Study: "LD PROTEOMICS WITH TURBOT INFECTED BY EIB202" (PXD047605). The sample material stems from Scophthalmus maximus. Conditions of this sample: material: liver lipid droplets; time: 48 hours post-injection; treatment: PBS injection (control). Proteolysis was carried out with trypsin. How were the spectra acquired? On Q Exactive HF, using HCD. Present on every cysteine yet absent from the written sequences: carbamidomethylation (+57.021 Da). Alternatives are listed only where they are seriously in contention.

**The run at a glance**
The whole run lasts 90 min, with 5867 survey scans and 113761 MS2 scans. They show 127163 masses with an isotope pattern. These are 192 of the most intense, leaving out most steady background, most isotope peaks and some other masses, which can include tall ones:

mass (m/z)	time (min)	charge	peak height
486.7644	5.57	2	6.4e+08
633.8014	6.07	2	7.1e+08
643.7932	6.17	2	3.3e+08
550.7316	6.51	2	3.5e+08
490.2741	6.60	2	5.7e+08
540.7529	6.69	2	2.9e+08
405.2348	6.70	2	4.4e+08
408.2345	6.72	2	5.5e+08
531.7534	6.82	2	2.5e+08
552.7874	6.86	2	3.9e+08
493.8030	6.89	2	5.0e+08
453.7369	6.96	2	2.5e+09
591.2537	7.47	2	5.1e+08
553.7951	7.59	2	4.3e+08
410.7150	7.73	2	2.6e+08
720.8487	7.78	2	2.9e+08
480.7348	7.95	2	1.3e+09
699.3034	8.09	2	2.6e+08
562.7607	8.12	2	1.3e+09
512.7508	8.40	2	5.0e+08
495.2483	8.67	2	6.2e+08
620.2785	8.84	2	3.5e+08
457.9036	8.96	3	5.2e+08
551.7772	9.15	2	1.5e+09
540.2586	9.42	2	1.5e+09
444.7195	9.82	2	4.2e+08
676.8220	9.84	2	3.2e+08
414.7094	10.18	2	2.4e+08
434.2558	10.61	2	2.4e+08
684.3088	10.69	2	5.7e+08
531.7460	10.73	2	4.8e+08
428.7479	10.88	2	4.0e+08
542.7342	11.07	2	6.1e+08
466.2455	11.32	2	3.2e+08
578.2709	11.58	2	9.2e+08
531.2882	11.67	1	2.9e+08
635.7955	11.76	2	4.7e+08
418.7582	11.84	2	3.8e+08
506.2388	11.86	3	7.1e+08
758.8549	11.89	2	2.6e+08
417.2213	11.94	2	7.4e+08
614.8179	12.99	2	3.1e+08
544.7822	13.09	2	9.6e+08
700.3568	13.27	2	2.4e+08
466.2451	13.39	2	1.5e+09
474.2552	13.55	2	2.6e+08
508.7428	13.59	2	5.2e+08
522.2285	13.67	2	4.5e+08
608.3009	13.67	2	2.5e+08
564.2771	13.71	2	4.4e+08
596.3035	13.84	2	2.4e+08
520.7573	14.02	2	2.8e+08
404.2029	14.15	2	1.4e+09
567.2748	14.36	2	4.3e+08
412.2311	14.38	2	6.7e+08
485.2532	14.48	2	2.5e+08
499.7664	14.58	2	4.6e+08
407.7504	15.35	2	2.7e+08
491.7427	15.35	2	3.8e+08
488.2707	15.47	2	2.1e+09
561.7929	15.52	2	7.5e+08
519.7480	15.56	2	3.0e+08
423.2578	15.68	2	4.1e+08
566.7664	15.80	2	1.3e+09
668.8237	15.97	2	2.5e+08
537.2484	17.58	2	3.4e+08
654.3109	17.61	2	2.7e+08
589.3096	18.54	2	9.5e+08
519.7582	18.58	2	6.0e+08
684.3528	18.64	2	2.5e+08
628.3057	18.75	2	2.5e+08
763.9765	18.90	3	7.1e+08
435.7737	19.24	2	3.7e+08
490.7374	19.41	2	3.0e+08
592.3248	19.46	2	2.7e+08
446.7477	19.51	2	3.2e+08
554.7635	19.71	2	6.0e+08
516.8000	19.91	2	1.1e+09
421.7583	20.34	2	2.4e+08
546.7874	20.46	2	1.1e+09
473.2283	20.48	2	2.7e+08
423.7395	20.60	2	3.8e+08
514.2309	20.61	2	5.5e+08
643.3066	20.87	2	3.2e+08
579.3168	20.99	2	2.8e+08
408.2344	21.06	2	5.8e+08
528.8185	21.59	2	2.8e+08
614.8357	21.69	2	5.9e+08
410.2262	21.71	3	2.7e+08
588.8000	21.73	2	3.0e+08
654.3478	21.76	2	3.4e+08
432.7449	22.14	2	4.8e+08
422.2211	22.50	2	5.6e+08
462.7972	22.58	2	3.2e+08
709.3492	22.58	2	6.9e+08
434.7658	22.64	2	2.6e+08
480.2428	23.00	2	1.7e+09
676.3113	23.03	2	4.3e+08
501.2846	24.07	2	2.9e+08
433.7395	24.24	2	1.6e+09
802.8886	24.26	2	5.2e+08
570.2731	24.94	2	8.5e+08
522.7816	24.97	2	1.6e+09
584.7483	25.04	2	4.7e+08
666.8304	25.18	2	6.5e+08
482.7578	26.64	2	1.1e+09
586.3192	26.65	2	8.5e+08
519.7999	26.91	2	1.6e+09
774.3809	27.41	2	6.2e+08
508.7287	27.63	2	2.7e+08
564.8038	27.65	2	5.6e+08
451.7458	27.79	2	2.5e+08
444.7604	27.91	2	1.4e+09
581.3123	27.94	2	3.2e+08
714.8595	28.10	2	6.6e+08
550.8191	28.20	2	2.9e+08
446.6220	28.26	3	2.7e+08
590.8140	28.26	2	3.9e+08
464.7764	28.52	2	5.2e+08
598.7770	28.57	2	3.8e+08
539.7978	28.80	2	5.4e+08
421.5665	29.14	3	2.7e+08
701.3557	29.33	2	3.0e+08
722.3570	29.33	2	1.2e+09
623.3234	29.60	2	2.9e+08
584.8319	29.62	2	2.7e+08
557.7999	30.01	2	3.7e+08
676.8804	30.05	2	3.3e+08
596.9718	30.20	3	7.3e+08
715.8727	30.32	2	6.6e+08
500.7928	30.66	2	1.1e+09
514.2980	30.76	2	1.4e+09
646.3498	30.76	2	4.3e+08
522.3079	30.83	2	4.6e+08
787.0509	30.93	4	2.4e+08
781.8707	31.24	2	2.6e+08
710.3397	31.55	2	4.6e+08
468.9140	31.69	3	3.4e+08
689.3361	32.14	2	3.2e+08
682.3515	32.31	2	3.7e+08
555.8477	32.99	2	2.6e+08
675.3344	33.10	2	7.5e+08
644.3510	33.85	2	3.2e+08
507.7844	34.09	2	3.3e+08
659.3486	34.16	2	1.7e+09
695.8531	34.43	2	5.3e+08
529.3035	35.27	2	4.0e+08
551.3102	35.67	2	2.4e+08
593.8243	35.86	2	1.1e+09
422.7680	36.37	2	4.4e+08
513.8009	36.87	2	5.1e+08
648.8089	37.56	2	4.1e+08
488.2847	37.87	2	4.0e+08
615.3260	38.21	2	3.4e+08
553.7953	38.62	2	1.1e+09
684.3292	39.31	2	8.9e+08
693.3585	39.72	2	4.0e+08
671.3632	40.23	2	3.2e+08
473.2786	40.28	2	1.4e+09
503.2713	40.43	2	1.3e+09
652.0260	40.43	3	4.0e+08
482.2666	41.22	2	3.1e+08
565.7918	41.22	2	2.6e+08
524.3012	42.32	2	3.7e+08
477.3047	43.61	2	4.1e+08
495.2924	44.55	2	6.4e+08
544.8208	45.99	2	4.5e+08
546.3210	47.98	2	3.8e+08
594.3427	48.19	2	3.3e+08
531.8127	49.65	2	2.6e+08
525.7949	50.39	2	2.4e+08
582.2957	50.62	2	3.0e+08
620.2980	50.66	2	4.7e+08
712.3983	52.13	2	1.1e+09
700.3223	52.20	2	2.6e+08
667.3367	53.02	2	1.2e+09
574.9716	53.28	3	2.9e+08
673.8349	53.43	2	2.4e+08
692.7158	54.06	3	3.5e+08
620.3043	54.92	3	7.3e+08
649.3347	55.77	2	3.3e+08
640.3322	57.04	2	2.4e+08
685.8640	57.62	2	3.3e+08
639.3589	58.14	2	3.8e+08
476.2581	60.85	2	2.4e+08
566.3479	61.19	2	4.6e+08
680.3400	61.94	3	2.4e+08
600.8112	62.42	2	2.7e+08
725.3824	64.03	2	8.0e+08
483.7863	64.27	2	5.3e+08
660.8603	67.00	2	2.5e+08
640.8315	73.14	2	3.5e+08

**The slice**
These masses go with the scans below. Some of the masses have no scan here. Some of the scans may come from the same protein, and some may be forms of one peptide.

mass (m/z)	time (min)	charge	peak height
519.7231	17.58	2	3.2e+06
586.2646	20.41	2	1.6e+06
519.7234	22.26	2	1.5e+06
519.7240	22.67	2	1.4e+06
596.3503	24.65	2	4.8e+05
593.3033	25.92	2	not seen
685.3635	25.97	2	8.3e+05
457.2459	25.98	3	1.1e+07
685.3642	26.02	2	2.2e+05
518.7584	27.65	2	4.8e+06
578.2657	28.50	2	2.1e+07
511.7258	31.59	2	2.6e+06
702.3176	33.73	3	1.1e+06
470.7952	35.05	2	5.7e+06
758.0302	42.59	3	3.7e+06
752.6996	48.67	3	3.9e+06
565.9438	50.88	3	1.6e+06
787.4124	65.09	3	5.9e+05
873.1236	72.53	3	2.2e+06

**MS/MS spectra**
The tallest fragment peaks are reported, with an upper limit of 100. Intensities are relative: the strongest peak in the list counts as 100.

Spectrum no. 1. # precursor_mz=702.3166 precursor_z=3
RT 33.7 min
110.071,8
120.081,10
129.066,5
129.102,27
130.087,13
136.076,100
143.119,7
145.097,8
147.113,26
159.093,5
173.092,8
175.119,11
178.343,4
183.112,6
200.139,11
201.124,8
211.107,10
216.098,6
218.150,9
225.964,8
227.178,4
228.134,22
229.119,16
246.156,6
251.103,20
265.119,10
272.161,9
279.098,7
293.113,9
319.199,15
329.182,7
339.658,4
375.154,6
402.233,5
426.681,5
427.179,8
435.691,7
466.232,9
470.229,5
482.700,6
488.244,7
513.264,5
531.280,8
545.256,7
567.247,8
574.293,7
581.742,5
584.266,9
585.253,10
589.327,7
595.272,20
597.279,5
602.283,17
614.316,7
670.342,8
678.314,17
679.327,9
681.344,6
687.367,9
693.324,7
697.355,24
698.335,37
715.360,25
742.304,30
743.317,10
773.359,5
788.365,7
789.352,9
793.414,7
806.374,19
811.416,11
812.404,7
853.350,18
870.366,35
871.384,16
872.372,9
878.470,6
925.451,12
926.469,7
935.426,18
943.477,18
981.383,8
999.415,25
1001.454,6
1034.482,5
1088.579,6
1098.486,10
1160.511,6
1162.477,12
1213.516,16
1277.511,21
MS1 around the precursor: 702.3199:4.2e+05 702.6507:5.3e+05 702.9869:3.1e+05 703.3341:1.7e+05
Candidates, best first: {"LNTDTGLIDYEQM(ox)EM(ox)TAK": "very strong, 99%"}
Source protein: Serine hydroxymethyltransferase (F2P81_012274, A0A6A4SH83)
Peak labels: {"y1-H2O": 129.10, "y1-NH3": 130.09, "Imm-Y": 136.08, "int TA-CO": 145.10, "y1": 147.11, "int TA": 173.09, "a2": 200.14, "y2-NH3": 201.12, "b2-NH3": 211.11, "int NT": 216.10, "y2": 218.15, "int LI": 227.18, "b2": 228.13, "int ID": 229.12, "int DY-CO": 251.10, "int YE-CO": 265.12, "int TGL": 272.16, "int DY": 279.10, "int YE": 293.11, "y3": 319.20, "b3": 329.18, "int TDTG": 375.15, "y4-CH4SO": 402.23, "y7-H2O++": 426.68, "b4-NH3": 427.18, "y7++": 435.69, "y4": 466.23, "y5-CH4SO": 531.28, "b5": 545.26, "y9++": 581.74, "b6-H2O": 584.27, "b6-NH3": 585.25, "y5": 595.27, "b6": 602.28, "y6-CH4SO": 678.31, "a7": 687.37, "b7-H2O": 697.36, "b7-NH3": 698.34, "b7": 715.36, "y6": 742.30, "y7-CH4SO": 806.37, "b8-NH3": 811.42, "y7-NH3": 853.35, "y7": 870.37, "b9-H2O": 925.45, "b9": 943.48, "y8-H2O": 981.38, "y8": 999.42, "y9": 1162.48, "y10": 1277.51}

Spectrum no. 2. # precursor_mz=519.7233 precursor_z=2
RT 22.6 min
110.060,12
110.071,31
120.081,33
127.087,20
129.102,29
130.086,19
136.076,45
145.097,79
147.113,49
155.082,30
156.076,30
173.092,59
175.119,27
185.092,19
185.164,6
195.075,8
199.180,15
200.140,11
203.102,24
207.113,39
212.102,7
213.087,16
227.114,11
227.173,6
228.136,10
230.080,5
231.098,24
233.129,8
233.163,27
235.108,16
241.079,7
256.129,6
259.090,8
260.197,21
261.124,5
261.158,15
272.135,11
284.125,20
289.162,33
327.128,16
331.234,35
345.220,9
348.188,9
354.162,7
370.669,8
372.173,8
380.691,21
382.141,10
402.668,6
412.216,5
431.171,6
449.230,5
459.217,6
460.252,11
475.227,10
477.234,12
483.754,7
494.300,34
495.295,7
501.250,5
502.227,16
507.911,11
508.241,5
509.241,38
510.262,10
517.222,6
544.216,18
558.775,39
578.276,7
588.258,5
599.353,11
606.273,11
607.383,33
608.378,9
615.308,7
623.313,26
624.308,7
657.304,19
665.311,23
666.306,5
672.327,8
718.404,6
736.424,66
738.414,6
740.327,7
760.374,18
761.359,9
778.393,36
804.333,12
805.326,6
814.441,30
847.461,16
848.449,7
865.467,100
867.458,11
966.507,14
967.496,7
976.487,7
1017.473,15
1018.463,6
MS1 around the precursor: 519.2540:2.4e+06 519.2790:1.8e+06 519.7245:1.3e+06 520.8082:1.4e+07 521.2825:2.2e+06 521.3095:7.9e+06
Candidates, best first: {"AYM(ox)LADMAH": "weak, 55%", "another sequence or form": "weak, 45%"}
Source protein: Serine hydroxymethyltransferase (F2P81_012274, A0A6A4SH83), if the peptide is right
Peak labels: {"Imm-H": 110.07, "Imm-Y": 136.08, "y1": 156.08, "a2": 207.11, "y2": 227.11, "b2": 235.11, "y7-CH4SO++": 370.67, "b3": 382.14, "y7++": 402.67, "y5": 544.22, "y6": 657.30, "y7": 804.33}

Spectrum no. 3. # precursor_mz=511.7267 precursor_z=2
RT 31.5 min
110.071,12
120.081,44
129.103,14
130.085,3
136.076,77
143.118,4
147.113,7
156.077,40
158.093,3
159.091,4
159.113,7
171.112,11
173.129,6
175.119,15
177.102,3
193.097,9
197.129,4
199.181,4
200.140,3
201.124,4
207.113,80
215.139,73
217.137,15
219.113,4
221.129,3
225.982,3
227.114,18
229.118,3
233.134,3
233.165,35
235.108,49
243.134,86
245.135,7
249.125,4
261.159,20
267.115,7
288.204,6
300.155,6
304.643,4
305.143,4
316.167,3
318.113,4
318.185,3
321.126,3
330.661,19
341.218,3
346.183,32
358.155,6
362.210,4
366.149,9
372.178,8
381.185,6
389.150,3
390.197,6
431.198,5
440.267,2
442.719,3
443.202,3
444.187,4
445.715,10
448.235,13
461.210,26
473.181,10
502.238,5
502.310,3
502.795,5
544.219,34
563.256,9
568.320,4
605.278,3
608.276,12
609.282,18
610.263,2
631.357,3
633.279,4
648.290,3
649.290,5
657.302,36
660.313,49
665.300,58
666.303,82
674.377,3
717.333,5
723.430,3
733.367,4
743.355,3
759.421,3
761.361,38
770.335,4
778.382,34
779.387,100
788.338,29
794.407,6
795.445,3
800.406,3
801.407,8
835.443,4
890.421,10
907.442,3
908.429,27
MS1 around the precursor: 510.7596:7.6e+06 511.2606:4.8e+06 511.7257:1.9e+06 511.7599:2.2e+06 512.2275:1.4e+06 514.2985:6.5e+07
Candidates, best first: {"AYMLADMAH": "very strong, 99%"}
Source protein: Serine hydroxymethyltransferase (F2P81_012274, A0A6A4SH83)
Peak labels: {"Imm-H": 110.07, "Imm-Y": 136.08, "y1": 156.08, "a2": 207.11, "y2": 227.11, "b2": 235.11, "int LAD": 300.16, "int MLA": 316.17, "int ADM": 318.11, "y3": 358.16, "b3": 366.15, "int ADMA": 389.15, "int MLAD": 431.20, "y4": 473.18, "y5": 544.22, "y6": 657.30, "b6": 665.30, "y7-H2O": 770.34, "y7": 788.34}

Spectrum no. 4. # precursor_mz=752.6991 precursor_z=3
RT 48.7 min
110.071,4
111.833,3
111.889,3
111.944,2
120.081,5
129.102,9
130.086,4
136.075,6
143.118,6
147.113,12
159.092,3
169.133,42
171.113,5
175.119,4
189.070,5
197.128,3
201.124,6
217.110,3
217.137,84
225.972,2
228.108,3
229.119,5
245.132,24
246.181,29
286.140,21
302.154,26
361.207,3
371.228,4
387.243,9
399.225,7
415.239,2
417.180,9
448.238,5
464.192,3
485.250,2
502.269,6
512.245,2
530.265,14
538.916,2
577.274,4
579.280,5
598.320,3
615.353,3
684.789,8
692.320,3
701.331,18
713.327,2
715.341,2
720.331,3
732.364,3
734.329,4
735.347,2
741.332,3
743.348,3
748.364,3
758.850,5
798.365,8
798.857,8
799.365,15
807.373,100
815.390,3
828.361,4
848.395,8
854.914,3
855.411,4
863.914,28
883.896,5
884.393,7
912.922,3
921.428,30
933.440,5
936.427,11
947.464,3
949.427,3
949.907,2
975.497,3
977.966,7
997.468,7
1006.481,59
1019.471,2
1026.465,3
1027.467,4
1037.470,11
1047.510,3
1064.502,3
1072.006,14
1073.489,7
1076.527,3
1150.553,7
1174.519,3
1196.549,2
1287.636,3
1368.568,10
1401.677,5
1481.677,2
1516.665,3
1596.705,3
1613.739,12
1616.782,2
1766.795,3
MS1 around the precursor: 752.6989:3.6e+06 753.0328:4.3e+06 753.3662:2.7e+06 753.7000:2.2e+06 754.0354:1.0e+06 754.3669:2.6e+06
Candidates, best first: {"IMGLDLPDGGHLTHGYMSDVK": "very strong, 99%"}
Source protein: Serine hydroxymethyltransferase (F2P81_012274, A0A6A4SH83)
Peak labels: {"Imm-H": 110.07, "y1-H2O": 129.10, "y1-NH3": 130.09, "Imm-Y": 136.08, "int GL-CO": 143.12, "y1": 147.11, "int GL": 171.11, "int MG": 189.07, "int LD-CO": 201.12, "a2": 217.14, "int LD": 229.12, "b2": 245.13, "y2": 246.18, "int GLD": 286.14, "b3": 302.15, "y3": 361.21, "a4": 387.24, "int GLDL": 399.23, "b4": 415.24, "int MGLD": 417.18, "y4": 448.24, "int PDGGH": 464.19, "a5": 502.27, "b5-H2O": 512.25, "b5": 530.27, "int PDGGHL": 577.27, "y5": 579.28, "y13-H2O++": 692.32, "y13++": 701.33, "y14++": 758.85, "y15-H2O++": 798.37, "y15-NH3++": 798.86, "y7": 799.37, "y15++": 807.37, "y16-H2O++": 854.91, "y16-H2O++ isotope": 855.41, "y16++": 863.91, "y17-NH3++": 912.92, "y17++": 921.43, "y8": 936.43, "y18++": 977.97, "y19-H2O++": 997.47, "y19++": 1006.48, "y9-H2O": 1019.47, "y9": 1037.47, "y20++": 1072.01, "y10": 1150.55, "y11": 1287.64, "y13": 1401.68, "y14": 1516.67, "y15-NH3": 1596.71, "y15": 1613.74}

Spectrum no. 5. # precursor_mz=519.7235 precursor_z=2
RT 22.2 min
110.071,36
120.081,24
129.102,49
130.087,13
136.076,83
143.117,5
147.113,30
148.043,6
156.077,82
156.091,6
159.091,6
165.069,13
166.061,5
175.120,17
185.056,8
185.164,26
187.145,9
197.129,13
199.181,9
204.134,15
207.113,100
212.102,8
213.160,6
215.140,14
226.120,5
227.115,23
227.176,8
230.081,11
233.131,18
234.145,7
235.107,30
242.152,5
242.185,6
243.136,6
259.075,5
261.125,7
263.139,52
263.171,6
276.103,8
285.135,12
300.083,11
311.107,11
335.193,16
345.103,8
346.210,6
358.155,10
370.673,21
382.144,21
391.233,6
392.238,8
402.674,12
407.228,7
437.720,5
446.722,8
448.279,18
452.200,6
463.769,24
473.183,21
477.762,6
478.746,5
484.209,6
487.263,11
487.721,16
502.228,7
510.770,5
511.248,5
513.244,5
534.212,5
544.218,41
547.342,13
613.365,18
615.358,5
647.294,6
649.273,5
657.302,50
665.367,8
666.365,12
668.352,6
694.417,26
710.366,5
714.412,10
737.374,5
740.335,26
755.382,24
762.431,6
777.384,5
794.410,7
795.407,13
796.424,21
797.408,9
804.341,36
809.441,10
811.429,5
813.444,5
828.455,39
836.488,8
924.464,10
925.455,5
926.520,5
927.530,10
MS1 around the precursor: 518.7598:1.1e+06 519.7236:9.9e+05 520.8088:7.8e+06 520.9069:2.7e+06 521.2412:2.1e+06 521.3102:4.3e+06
Relative to scan 3, the neutral mass is about 15.99 Da heavier. Recurring here: that scan's b2, y1, y2, y3, y4, y5 and y6. Moved by the same mass: that scan's b3 to 382.14, y7 to 804.34.
Candidates, best first: {"AYM(ox)LADMAH": "very strong, 99%"}
Source protein: Serine hydroxymethyltransferase (F2P81_012274, A0A6A4SH83)
Peak labels: {"Imm-H": 110.07, "Imm-Y": 136.08, "y1": 156.08, "a2": 207.11, "y2": 227.12, "b2": 235.11, "y3": 358.16, "y7-CH4SO++": 370.67, "b3": 382.14, "y7++": 402.67, "y4": 473.18, "y8++": 484.21, "y5": 544.22, "y6": 657.30, "y7": 804.34}

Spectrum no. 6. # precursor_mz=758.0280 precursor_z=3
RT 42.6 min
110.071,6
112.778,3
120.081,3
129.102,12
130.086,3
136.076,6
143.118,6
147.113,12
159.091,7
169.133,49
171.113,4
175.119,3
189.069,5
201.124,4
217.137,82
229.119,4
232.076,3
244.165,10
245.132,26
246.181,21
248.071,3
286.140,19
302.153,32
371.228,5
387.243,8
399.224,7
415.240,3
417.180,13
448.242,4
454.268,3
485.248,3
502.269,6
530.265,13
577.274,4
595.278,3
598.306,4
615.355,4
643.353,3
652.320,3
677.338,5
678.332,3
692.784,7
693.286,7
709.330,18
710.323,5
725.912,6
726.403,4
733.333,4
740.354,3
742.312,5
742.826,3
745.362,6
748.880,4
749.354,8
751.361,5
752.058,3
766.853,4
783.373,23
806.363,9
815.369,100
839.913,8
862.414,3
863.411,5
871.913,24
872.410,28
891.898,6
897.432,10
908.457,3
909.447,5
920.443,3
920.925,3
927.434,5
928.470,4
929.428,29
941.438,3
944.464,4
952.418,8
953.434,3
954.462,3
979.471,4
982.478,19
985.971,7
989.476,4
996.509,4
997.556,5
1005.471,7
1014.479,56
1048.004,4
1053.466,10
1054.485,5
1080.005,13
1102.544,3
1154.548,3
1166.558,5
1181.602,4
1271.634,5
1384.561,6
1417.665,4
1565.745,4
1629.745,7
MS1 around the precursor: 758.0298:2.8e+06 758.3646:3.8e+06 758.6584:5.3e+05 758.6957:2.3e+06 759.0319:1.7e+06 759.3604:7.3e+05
Relative to scan 4, the neutral mass is about 15.99 Da heavier. The peaks in common include scan 4's b2, b3, b4, b5, y1, y2 and y4. Moved by the same mass: scan 4's y5 to 595.28, y7 to 815.37, y8 to 952.42, y9 to 1053.47, y10 to 1166.56.
Candidates, best first: {"IMGLDLPDGGHLTHGYM(ox)SDVK": "very strong, 99%"}
Source protein: Serine hydroxymethyltransferase (F2P81_012274, A0A6A4SH83)
Peak labels: {"Imm-H": 110.07, "y1-H2O": 129.10, "y1-NH3": 130.09, "Imm-Y": 136.08, "int GL-CO": 143.12, "y1": 147.11, "int GL": 171.11, "int MG": 189.07, "int LD-CO": 201.12, "a2": 217.14, "int LD": 229.12, "b2": 245.13, "y2": 246.18, "int GLD": 286.14, "b3": 302.15, "a4": 387.24, "int GLDL": 399.22, "b4": 415.24, "int MGLD": 417.18, "y4": 448.24, "a5": 502.27, "b5": 530.27, "y5-H2O": 577.27, "y5": 595.28, "a6": 615.36, "b6": 643.35, "y11++": 652.32, "y13-CH4SO++": 677.34, "y13++": 709.33, "b15-H2O++": 748.88, "y7-CH4SO": 751.36, "y14++": 766.85, "y15-H2O++": 806.36, "y7": 815.37, "y16-CH4SO++": 839.91, "y16-NH3++": 863.41, "y16++": 871.91, "y16++ isotope": 872.41, "y17-CH4SO++": 897.43, "y17-NH3++": 920.93, "y17++": 929.43, "y8": 952.42, "y19-CH4SO++": 982.48, "y18++": 985.97, "y9-CH4SO": 989.48, "y19-H2O++": 1005.47, "y19++": 1014.48, "y20-CH4SO++": 1048.00, "y9": 1053.47, "b20-H2O++": 1054.49, "y20++": 1080.01, "y10": 1166.56, "y13": 1417.67, "y15-CH4SO": 1565.75, "y15": 1629.75}

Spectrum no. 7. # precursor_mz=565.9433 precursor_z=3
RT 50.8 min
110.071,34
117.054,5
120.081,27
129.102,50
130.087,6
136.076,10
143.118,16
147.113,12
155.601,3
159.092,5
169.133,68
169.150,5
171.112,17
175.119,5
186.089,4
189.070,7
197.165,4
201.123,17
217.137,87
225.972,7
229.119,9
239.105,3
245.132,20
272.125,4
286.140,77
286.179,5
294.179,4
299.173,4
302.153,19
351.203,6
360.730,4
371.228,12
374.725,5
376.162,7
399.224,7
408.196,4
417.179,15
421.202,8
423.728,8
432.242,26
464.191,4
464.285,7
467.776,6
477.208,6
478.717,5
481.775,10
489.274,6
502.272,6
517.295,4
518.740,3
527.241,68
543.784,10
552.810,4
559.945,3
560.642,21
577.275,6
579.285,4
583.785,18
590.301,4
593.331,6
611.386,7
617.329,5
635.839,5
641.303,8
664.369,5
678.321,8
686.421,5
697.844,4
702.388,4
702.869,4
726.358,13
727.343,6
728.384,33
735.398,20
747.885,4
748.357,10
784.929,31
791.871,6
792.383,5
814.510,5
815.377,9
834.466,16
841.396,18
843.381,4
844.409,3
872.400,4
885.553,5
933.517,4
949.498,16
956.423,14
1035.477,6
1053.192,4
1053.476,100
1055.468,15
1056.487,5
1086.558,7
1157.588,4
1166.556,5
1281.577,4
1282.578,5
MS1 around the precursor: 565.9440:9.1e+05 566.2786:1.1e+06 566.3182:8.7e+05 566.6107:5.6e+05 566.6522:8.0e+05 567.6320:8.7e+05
Against scan 4, the neutral mass is about 560.27 Da lighter. Recurring here: that scan's b2 and b3. Shifted by that mass, divided by the ion's charge: scan 4's y8 to 376.16 (y3 here), y9 to 477.21 (y4 here), y13 to 841.40 (y8 here), y13++ to 421.20 (y8++ here), y14++ to 478.72 (y9++ here).
Candidates, best first: {"IMGLDLPDGGHLTHGY": "very strong, 99%"}
Source protein: Serine hydroxymethyltransferase (F2P81_012274, A0A6A4SH83)
Peak labels: {"Imm-H": 110.07, "Imm-Y": 136.08, "a2": 217.14, "y2": 239.11, "b2": 245.13, "int GLD": 286.14, "b3": 302.15, "y3": 376.16, "int GLDL": 399.22, "int MGLD": 417.18, "y8++": 421.20, "int PDGGH": 464.19, "y4": 477.21, "y9++": 478.72, "y10++": 527.24, "parent-H2O+++": 559.95, "int PDGGHL": 577.28, "y11++": 583.79, "y5": 590.30, "y12++": 641.30, "y13++": 697.84, "y14++": 726.36, "y6": 727.34, "y15++": 791.87, "y8": 841.40, "y9": 956.42, "y10-H2O": 1035.48, "y10": 1053.48, "y11": 1166.56, "y12": 1281.58, "y12 isotope": 1282.58}

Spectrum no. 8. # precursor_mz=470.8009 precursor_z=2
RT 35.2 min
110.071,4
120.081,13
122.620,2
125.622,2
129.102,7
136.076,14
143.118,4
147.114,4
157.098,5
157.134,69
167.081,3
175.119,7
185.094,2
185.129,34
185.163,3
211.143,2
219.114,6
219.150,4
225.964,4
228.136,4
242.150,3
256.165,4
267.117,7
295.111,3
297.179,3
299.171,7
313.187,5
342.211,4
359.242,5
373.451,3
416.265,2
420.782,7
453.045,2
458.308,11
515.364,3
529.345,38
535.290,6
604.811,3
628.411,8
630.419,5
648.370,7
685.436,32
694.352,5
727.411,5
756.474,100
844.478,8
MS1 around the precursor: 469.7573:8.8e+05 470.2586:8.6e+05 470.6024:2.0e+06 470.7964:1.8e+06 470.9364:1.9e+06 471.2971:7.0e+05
Candidates, best first: {"AIAGVAVALR": "very strong, 99%"}
Source protein: Serine hydroxymethyltransferase (F2P81_012274, A0A6A4SH83)
Peak labels: {"int GV-CO": 129.10, "int GV": 157.10, "a2": 157.13, "y1": 175.12, "b2": 185.13, "int AGV": 228.14, "int IAG": 242.15, "b3": 256.17, "int AGVA": 299.17, "b4": 313.19, "y3-NH3": 342.21, "y3": 359.24, "y4": 458.31, "y5": 529.35, "y6": 628.41, "y7": 685.44, "y8": 756.47}

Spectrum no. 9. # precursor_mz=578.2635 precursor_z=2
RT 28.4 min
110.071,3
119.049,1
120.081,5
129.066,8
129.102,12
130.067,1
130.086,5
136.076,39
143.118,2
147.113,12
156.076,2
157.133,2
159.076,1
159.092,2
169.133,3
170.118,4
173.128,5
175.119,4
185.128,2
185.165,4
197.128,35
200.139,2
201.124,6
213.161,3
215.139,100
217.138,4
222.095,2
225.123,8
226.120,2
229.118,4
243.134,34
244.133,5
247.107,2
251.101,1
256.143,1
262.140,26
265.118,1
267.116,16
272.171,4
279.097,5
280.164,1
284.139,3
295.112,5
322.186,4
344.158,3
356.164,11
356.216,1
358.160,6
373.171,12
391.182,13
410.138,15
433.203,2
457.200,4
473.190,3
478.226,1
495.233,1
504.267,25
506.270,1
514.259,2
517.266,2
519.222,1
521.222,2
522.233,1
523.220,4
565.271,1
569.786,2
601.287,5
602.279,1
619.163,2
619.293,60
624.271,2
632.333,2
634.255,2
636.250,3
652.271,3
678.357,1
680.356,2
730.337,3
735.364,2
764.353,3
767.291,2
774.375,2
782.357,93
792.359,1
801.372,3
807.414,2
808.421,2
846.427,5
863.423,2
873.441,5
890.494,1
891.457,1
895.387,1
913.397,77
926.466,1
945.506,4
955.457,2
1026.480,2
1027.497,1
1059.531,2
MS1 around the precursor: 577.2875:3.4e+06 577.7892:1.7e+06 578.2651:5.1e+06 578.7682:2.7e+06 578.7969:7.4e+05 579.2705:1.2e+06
Candidates, best first: {"EIMYDLEDK": "very strong, 99%"}
Source protein: Serine hydroxymethyltransferase (F2P81_012274, A0A6A4SH83)
Peak labels: {"y1-H2O": 129.10, "y1-NH3": 130.09, "Imm-Y": 136.08, "y1": 147.11, "int DL-CO": 201.12, "a2": 215.14, "b2-H2O": 225.12, "int DL": 229.12, "b2": 243.13, "int YD-CO": 251.10, "y2": 262.14, "int MY-CO": 267.12, "int YD": 279.10, "int MY": 295.11, "b3-H2O": 356.16, "int DLE": 358.16, "y3-H2O": 373.17, "y3": 391.18, "int MYD": 410.14, "y7++": 457.20, "int DLED": 473.19, "y4": 504.27, "b4-H2O": 519.22, "int YDLE": 521.22, "int IMYD": 523.22, "y5-H2O": 601.29, "y5": 619.29, "a5": 624.27, "b5-H2O": 634.26, "b5": 652.27, "y6-H2O": 764.35, "y6": 782.36, "y7-H2O": 895.39, "y7": 913.40, "y8": 1026.48}

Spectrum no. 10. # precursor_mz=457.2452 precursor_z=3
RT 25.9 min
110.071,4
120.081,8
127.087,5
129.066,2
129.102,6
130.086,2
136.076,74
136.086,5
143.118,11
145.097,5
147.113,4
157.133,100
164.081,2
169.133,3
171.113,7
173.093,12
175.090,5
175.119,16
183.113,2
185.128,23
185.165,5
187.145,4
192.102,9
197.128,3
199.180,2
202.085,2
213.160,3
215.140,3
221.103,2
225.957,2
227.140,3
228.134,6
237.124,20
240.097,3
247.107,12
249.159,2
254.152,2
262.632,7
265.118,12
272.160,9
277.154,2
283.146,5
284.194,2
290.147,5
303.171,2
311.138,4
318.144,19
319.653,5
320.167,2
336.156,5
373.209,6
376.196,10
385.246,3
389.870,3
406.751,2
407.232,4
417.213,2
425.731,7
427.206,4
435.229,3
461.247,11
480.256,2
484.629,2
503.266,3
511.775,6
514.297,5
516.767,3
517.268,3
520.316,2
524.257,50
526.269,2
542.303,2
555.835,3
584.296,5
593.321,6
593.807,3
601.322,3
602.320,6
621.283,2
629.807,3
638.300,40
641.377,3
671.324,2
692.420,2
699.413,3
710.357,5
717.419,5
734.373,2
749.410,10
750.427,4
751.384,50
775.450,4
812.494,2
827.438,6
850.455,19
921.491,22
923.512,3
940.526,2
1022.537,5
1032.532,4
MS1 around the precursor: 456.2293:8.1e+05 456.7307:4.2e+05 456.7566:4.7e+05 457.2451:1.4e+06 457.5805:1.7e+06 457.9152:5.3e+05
Candidates, best first: {"AIYTAVLNPHDR": "very strong, 99%"}
Source protein: Serine hydroxymethyltransferase (F2P81_012274, A0A6A4SH83)
Peak labels: {"Imm-H": 110.07, "Imm-Y": 136.08, "int AV-CO": 143.12, "int TA-CO": 145.10, "a2": 157.13, "int AV": 171.11, "int TA": 173.09, "y1": 175.12, "b2": 185.13, "int VL-CO": 185.17, "int VL": 213.16, "int LN": 228.13, "int YT-CO": 237.12, "int YT-H2O": 247.11, "int IY-CO": 249.16, "int TAV-H2O": 254.15, "y4++": 262.63, "int YT": 265.12, "int TAV": 272.16, "int IY": 277.15, "y2": 290.15, "y5-NH3++": 311.14, "int YTA-H2O": 318.14, "y5++": 319.65, "int YTA": 336.16, "y6++": 376.20, "int TAVL": 385.25, "y7-NH3++": 417.21, "y7++": 425.73, "y3": 427.21, "y8++": 461.25, "y9++": 511.78, "y4": 524.26, "y10-H2O++": 584.30, "y5": 638.30, "y6": 751.38, "y7": 850.46, "y8": 921.49, "y9": 1022.54}

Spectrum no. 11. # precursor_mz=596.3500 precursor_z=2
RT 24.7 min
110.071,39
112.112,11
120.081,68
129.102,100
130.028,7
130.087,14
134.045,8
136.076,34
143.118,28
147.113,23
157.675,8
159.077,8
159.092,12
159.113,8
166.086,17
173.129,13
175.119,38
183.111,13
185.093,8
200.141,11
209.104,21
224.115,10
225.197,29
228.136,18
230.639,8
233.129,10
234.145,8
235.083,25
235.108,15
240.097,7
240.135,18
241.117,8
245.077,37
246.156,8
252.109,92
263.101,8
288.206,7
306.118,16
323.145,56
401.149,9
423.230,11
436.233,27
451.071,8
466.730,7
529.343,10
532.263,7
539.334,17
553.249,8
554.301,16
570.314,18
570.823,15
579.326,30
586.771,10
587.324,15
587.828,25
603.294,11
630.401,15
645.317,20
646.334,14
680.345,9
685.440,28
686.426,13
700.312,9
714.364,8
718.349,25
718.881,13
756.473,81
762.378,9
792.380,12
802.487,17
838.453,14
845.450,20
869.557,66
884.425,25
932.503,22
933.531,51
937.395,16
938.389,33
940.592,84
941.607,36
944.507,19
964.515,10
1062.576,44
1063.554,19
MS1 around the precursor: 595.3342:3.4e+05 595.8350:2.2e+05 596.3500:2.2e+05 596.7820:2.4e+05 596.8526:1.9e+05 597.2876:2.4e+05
Against scan 8, the neutral mass is about 251.10 Da heavier. Shared peaks include scan 8's y1, y5, y7 and y8. Shifted by that mass: scan 8's b2 to 436.23 (b4 here).
Candidates, best first: {"NHAIAGVAVALR": "very strong, 99%"}
Source protein: Serine hydroxymethyltransferase (F2P81_012274, A0A6A4SH83)
Peak labels: {"Imm-H": 110.07, "y1": 175.12, "a2": 224.12, "int AGV": 228.14, "b2-NH3": 235.08, "b2": 252.11, "y2": 288.21, "b3-NH3": 306.12, "b3": 323.15, "b4": 436.23, "y5": 529.34, "y11++": 539.33, "parent-NH3++": 587.83, "b7-NH3": 646.33, "y7": 685.44, "y8": 756.47, "y9": 869.56, "y10": 940.59}

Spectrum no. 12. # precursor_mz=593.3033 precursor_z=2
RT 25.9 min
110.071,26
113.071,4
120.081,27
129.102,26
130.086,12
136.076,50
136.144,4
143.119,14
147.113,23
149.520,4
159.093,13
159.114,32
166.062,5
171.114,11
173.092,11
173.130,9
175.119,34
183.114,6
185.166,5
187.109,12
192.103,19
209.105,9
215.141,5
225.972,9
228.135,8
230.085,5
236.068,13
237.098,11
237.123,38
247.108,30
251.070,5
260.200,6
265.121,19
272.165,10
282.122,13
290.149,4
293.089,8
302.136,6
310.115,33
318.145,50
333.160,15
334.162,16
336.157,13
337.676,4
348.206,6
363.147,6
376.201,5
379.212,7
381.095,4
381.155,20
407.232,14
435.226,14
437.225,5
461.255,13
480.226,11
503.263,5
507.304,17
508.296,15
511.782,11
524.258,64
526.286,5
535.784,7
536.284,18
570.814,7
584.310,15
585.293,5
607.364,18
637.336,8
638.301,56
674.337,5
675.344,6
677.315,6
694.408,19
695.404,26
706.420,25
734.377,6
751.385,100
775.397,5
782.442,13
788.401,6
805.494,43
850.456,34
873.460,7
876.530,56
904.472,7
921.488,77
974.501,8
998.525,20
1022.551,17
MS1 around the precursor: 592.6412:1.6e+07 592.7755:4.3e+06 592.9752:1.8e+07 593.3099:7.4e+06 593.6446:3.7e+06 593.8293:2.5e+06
Against scan 10, the neutral mass is about 184.12 Da lighter. Shared peaks include scan 10's y5, y6, y6++, y7, y8, y8++, y9 and y9++.
Candidates, best first: {"YTAVLNPHDR": "very strong, 99%"}
Source protein: Serine hydroxymethyltransferase (F2P81_012274, A0A6A4SH83)
Peak labels: {"Imm-H": 110.07, "Imm-Y": 136.08, "int AV-CO": 143.12, "int AV": 171.11, "int TA": 173.09, "y1": 175.12, "int LN": 228.14, "a2": 237.12, "b2-H2O": 247.11, "b2": 265.12, "y2": 290.15, "b3-H2O": 318.15, "b3": 336.16, "y6++": 376.20, "a4": 407.23, "b4": 435.23, "y8++": 461.26, "y9-NH3++": 503.26, "y9++": 511.78, "y4": 524.26, "parent-H2O++": 584.31, "y5": 638.30, "y6-NH3": 734.38, "y6": 751.39, "y7": 850.46, "y8-NH3": 904.47, "y8": 921.49, "y9": 1022.55}

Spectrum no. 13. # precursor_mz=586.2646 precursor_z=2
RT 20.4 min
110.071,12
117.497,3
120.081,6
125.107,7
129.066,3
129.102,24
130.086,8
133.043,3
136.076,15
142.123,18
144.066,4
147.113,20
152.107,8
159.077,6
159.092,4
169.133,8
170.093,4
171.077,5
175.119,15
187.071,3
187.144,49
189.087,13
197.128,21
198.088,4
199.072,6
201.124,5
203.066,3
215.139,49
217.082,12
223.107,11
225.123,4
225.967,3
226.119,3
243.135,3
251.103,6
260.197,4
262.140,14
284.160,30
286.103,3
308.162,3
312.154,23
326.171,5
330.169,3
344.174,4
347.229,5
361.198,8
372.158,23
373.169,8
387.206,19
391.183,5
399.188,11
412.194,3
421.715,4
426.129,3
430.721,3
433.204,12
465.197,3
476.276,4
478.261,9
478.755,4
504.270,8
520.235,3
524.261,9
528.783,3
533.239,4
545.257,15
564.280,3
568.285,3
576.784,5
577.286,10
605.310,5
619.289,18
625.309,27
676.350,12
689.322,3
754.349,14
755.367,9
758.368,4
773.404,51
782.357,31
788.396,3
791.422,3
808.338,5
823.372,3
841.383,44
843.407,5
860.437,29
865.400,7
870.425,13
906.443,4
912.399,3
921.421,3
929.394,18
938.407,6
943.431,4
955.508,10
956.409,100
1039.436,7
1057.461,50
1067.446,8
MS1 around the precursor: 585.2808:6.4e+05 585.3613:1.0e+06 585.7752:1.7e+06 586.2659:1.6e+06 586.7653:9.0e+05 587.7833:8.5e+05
Against scan 9, the neutral mass is about 16.00 Da heavier. The peaks in common include scan 9's b2, y1, y2, y3, y4, y5 and y6. Shifted by that mass, divided by the ion's charge: scan 9's y7 to 929.39, y7++ to 465.20.
Candidates, best first: {"EIM(ox)YDLEDK": "very strong, 99%"}
Source protein: Serine hydroxymethyltransferase (F2P81_012274, A0A6A4SH83)
Peak labels: {"y1-H2O": 129.10, "y1-NH3": 130.09, "Imm-Y": 136.08, "y1": 147.11, "a2": 215.14, "b2-H2O": 225.12, "b2": 243.14, "y2": 262.14, "b3-CH4SO": 326.17, "b3-H2O": 372.16, "y3-H2O": 373.17, "y3": 391.18, "y7-CH4SO++": 433.20, "y7++": 465.20, "y4": 504.27, "y5": 619.29, "y6": 782.36, "y7-CH4SO": 865.40, "y7": 929.39}

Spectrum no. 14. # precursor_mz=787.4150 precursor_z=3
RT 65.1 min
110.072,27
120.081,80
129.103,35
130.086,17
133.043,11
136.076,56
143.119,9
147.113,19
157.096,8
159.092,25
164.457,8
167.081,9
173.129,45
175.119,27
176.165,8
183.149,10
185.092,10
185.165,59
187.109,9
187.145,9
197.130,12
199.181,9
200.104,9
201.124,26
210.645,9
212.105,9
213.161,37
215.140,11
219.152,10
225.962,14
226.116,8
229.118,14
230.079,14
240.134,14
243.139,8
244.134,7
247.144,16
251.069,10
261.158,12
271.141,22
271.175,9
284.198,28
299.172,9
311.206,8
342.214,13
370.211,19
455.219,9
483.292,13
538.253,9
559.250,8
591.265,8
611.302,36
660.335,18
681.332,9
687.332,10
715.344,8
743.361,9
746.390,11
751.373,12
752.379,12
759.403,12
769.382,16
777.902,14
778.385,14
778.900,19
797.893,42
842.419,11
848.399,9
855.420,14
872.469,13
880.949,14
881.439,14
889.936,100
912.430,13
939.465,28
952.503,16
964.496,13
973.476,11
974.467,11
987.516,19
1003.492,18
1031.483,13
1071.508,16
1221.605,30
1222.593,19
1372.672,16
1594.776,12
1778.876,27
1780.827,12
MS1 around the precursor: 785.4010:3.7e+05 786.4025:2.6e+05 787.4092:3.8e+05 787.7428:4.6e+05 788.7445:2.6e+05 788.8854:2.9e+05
Candidates, best first: {"LVAAGAVPSPFEYADLVSSTTHK": "strong, 90%"}
Source protein: Serine hydroxymethyltransferase (F2P81_012274, A0A6A4SH83)
Peak labels: {"Imm-H": 110.07, "Imm-F": 120.08, "y1-H2O": 129.10, "y1-NH3": 130.09, "Imm-Y": 136.08, "y1": 147.11, "int PS-CO": 157.10, "int PS-H2O": 167.08, "int PS": 185.09, "a2": 185.17, "int VS": 187.11, "int VP": 197.13, "int AAG": 200.10, "int DL-CO": 201.12, "b2": 213.16, "int DL": 229.12, "int AAGA": 271.14, "b3": 284.20, "int VAAG": 299.17, "b6": 483.29, "y11++": 611.30, "y6": 660.34, "y7": 759.40, "y14++": 797.89, "y8": 872.47, "y16++": 889.94, "y17++": 939.47, "y9": 987.52, "y19++": 1003.49, "y11": 1221.61, "y14": 1594.78, "y16": 1778.88}

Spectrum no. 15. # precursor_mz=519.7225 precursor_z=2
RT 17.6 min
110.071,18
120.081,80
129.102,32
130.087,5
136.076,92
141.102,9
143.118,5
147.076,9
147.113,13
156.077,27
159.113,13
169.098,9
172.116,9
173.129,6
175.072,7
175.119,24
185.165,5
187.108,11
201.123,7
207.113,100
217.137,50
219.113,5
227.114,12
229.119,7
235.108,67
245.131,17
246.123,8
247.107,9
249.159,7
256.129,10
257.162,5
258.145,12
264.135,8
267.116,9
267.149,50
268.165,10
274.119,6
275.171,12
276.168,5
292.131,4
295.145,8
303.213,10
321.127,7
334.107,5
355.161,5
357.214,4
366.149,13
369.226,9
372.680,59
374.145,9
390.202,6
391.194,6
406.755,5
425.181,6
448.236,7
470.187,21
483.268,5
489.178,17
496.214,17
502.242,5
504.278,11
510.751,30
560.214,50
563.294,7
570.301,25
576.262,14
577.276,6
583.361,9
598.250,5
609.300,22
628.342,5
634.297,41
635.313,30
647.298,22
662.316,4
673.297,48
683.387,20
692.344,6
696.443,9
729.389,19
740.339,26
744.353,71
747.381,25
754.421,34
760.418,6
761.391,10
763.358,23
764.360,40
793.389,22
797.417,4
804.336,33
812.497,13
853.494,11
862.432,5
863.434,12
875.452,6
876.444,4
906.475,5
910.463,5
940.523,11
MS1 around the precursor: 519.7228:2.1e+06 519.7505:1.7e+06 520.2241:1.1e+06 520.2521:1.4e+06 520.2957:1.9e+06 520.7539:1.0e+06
Same precursor as scan 5, but 5 min earlier. A modification may sit on another residue here, which would move the fragments between the two sites. The peaks in common include scan 5's b2, y1, y2 and y7.
Candidates, best first: {"AYMLADM(ox)AH": "very strong, 99%"}
Source protein: Serine hydroxymethyltransferase (F2P81_012274, A0A6A4SH83)
Peak labels: {"Imm-H": 110.07, "Imm-Y": 136.08, "y1": 156.08, "a2": 207.11, "y2": 227.11, "b2": 235.11, "int ADM(ox)": 334.11, "b3": 366.15, "y3": 374.15, "y4-CH4SO": 425.18, "y4": 489.18, "y5-CH4SO": 496.21, "y5": 560.21, "y6-CH4SO": 609.30, "y6": 673.30, "y7-CH4SO": 740.34, "y7": 804.34}

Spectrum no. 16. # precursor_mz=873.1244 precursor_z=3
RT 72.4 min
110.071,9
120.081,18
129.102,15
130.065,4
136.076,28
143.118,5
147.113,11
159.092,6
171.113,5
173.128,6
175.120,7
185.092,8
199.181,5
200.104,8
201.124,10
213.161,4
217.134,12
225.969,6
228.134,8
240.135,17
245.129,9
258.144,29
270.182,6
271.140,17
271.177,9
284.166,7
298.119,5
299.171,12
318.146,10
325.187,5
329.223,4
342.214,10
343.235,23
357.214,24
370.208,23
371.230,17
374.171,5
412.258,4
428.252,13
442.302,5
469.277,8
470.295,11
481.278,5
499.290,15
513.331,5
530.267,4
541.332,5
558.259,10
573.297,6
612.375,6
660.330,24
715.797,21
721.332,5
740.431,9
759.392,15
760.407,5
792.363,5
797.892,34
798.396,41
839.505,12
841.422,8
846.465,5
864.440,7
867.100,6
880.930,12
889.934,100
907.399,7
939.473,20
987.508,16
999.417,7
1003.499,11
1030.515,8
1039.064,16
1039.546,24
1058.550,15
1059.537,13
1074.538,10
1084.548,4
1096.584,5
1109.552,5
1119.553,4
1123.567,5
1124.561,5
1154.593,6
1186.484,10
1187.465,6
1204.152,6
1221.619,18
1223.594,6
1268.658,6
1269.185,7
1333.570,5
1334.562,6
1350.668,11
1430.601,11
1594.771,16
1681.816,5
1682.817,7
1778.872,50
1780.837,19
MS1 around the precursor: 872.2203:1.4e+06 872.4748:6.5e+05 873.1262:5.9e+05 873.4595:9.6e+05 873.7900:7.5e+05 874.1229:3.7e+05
Compared with scan 14, the neutral mass is about 257.13 Da heavier. Recurring here: scan 14's y9, y11, y14, y14++, y16, y16++, y17++ and y19++. Moved by the same mass: scan 14's b2 to 470.30 (b5 here), b3 to 541.33 (b6 here), b6 to 740.43 (b9 here).
Candidates, best first: {"ISGLVAAGAVPSPFEYADLVSSTTHK": "very strong, 99%"}
Source protein: Serine hydroxymethyltransferase (F2P81_012274, A0A6A4SH83)
Peak labels: {"Imm-H": 110.07, "Imm-F": 120.08, "y1-H2O": 129.10, "Imm-Y": 136.08, "int GL-CO": 143.12, "y1": 147.11, "int GL": 171.11, "a2": 173.13, "int PS": 185.09, "int AAG": 200.10, "b2": 201.12, "int LV": 213.16, "int PF-CO": 217.13, "int GAV": 228.13, "b3-H2O": 240.14, "int PF": 245.13, "b3": 258.14, "int GLV": 270.18, "int AAGA": 271.14, "y2": 284.17, "int VAAG": 299.17, "int GAVP": 325.19, "a4": 343.24, "int SGLV": 357.21, "b4": 371.23, "int PFE": 374.17, "a5": 442.30, "b5": 470.30, "b6": 541.33, "int PSPFE": 558.26, "y5": 573.30, "b7": 612.38, "y6": 660.33, "b9": 740.43, "y7": 759.39, "y14++": 797.89, "y14++ isotope": 798.40, "b10": 839.51, "y15++": 841.42, "y16-H2O++": 880.93, "y16++": 889.93, "y17++": 939.47, "y9": 987.51, "y19++": 1003.50, "y20-NH3++": 1030.52, "y10": 1058.55, "y21++": 1074.54, "y11": 1221.62, "y12": 1350.67, "y14": 1594.77, "y15": 1681.82, "y15 isotope": 1682.82, "y16": 1778.87}

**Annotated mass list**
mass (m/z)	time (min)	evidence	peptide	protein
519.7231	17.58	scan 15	AYMLADM(ox)AH	Serine hydroxymethyltransferase (A0A6A4SH83)
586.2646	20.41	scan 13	EIM(ox)YDLEDK	Serine hydroxymethyltransferase (A0A6A4SH83)
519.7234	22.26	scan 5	AYM(ox)LADMAH	Serine hydroxymethyltransferase (A0A6A4SH83)
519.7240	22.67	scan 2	AYM(ox)LADMAH (uncertain)	Serine hydroxymethyltransferase (A0A6A4SH83), if the peptide is right
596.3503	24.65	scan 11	NHAIAGVAVALR	Serine hydroxymethyltransferase (A0A6A4SH83)
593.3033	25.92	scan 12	YTAVLNPHDR	Serine hydroxymethyltransferase (A0A6A4SH83)
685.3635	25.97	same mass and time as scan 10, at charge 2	AIYTAVLNPHDR	Serine hydroxymethyltransferase (A0A6A4SH83)
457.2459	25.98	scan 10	AIYTAVLNPHDR	Serine hydroxymethyltransferase (A0A6A4SH83)
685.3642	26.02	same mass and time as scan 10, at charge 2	AIYTAVLNPHDR	Serine hydroxymethyltransferase (A0A6A4SH83)
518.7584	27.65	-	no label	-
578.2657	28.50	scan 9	EIMYDLEDK	Serine hydroxymethyltransferase (A0A6A4SH83)
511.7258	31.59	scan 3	AYMLADMAH	Serine hydroxymethyltransferase (A0A6A4SH83)
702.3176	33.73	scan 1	LNTDTGLIDYEQM(ox)EM(ox)TAK	Serine hydroxymethyltransferase (A0A6A4SH83)
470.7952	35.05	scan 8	AIAGVAVALR	Serine hydroxymethyltransferase (A0A6A4SH83)
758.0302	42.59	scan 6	IMGLDLPDGGHLTHGYM(ox)SDVK	Serine hydroxymethyltransferase (A0A6A4SH83)
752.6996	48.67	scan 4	IMGLDLPDGGHLTHGYMSDVK	Serine hydroxymethyltransferase (A0A6A4SH83)
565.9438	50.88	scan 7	IMGLDLPDGGHLTHGY	Serine hydroxymethyltransferase (A0A6A4SH83)
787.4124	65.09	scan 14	LVAAGAVPSPFEYADLVSSTTHK	Serine hydroxymethyltransferase (A0A6A4SH83)
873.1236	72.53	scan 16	ISGLVAAGAVPSPFEYADLVSSTTHK	Serine hydroxymethyltransferase (A0A6A4SH83)

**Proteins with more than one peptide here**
- Scans 1, 3, 4, 5, 6, 7, 8, 9, 10, 11, 12, 13, 14, 15 and 16: 11 peptides of Serine hydroxymethyltransferase (F2P81_012274, A0A6A4SH83). These scans cover residues 599-631, 647-664, 696-730, 755-763 and 778-789 of its 953 residues. Scan 2 may belong here too.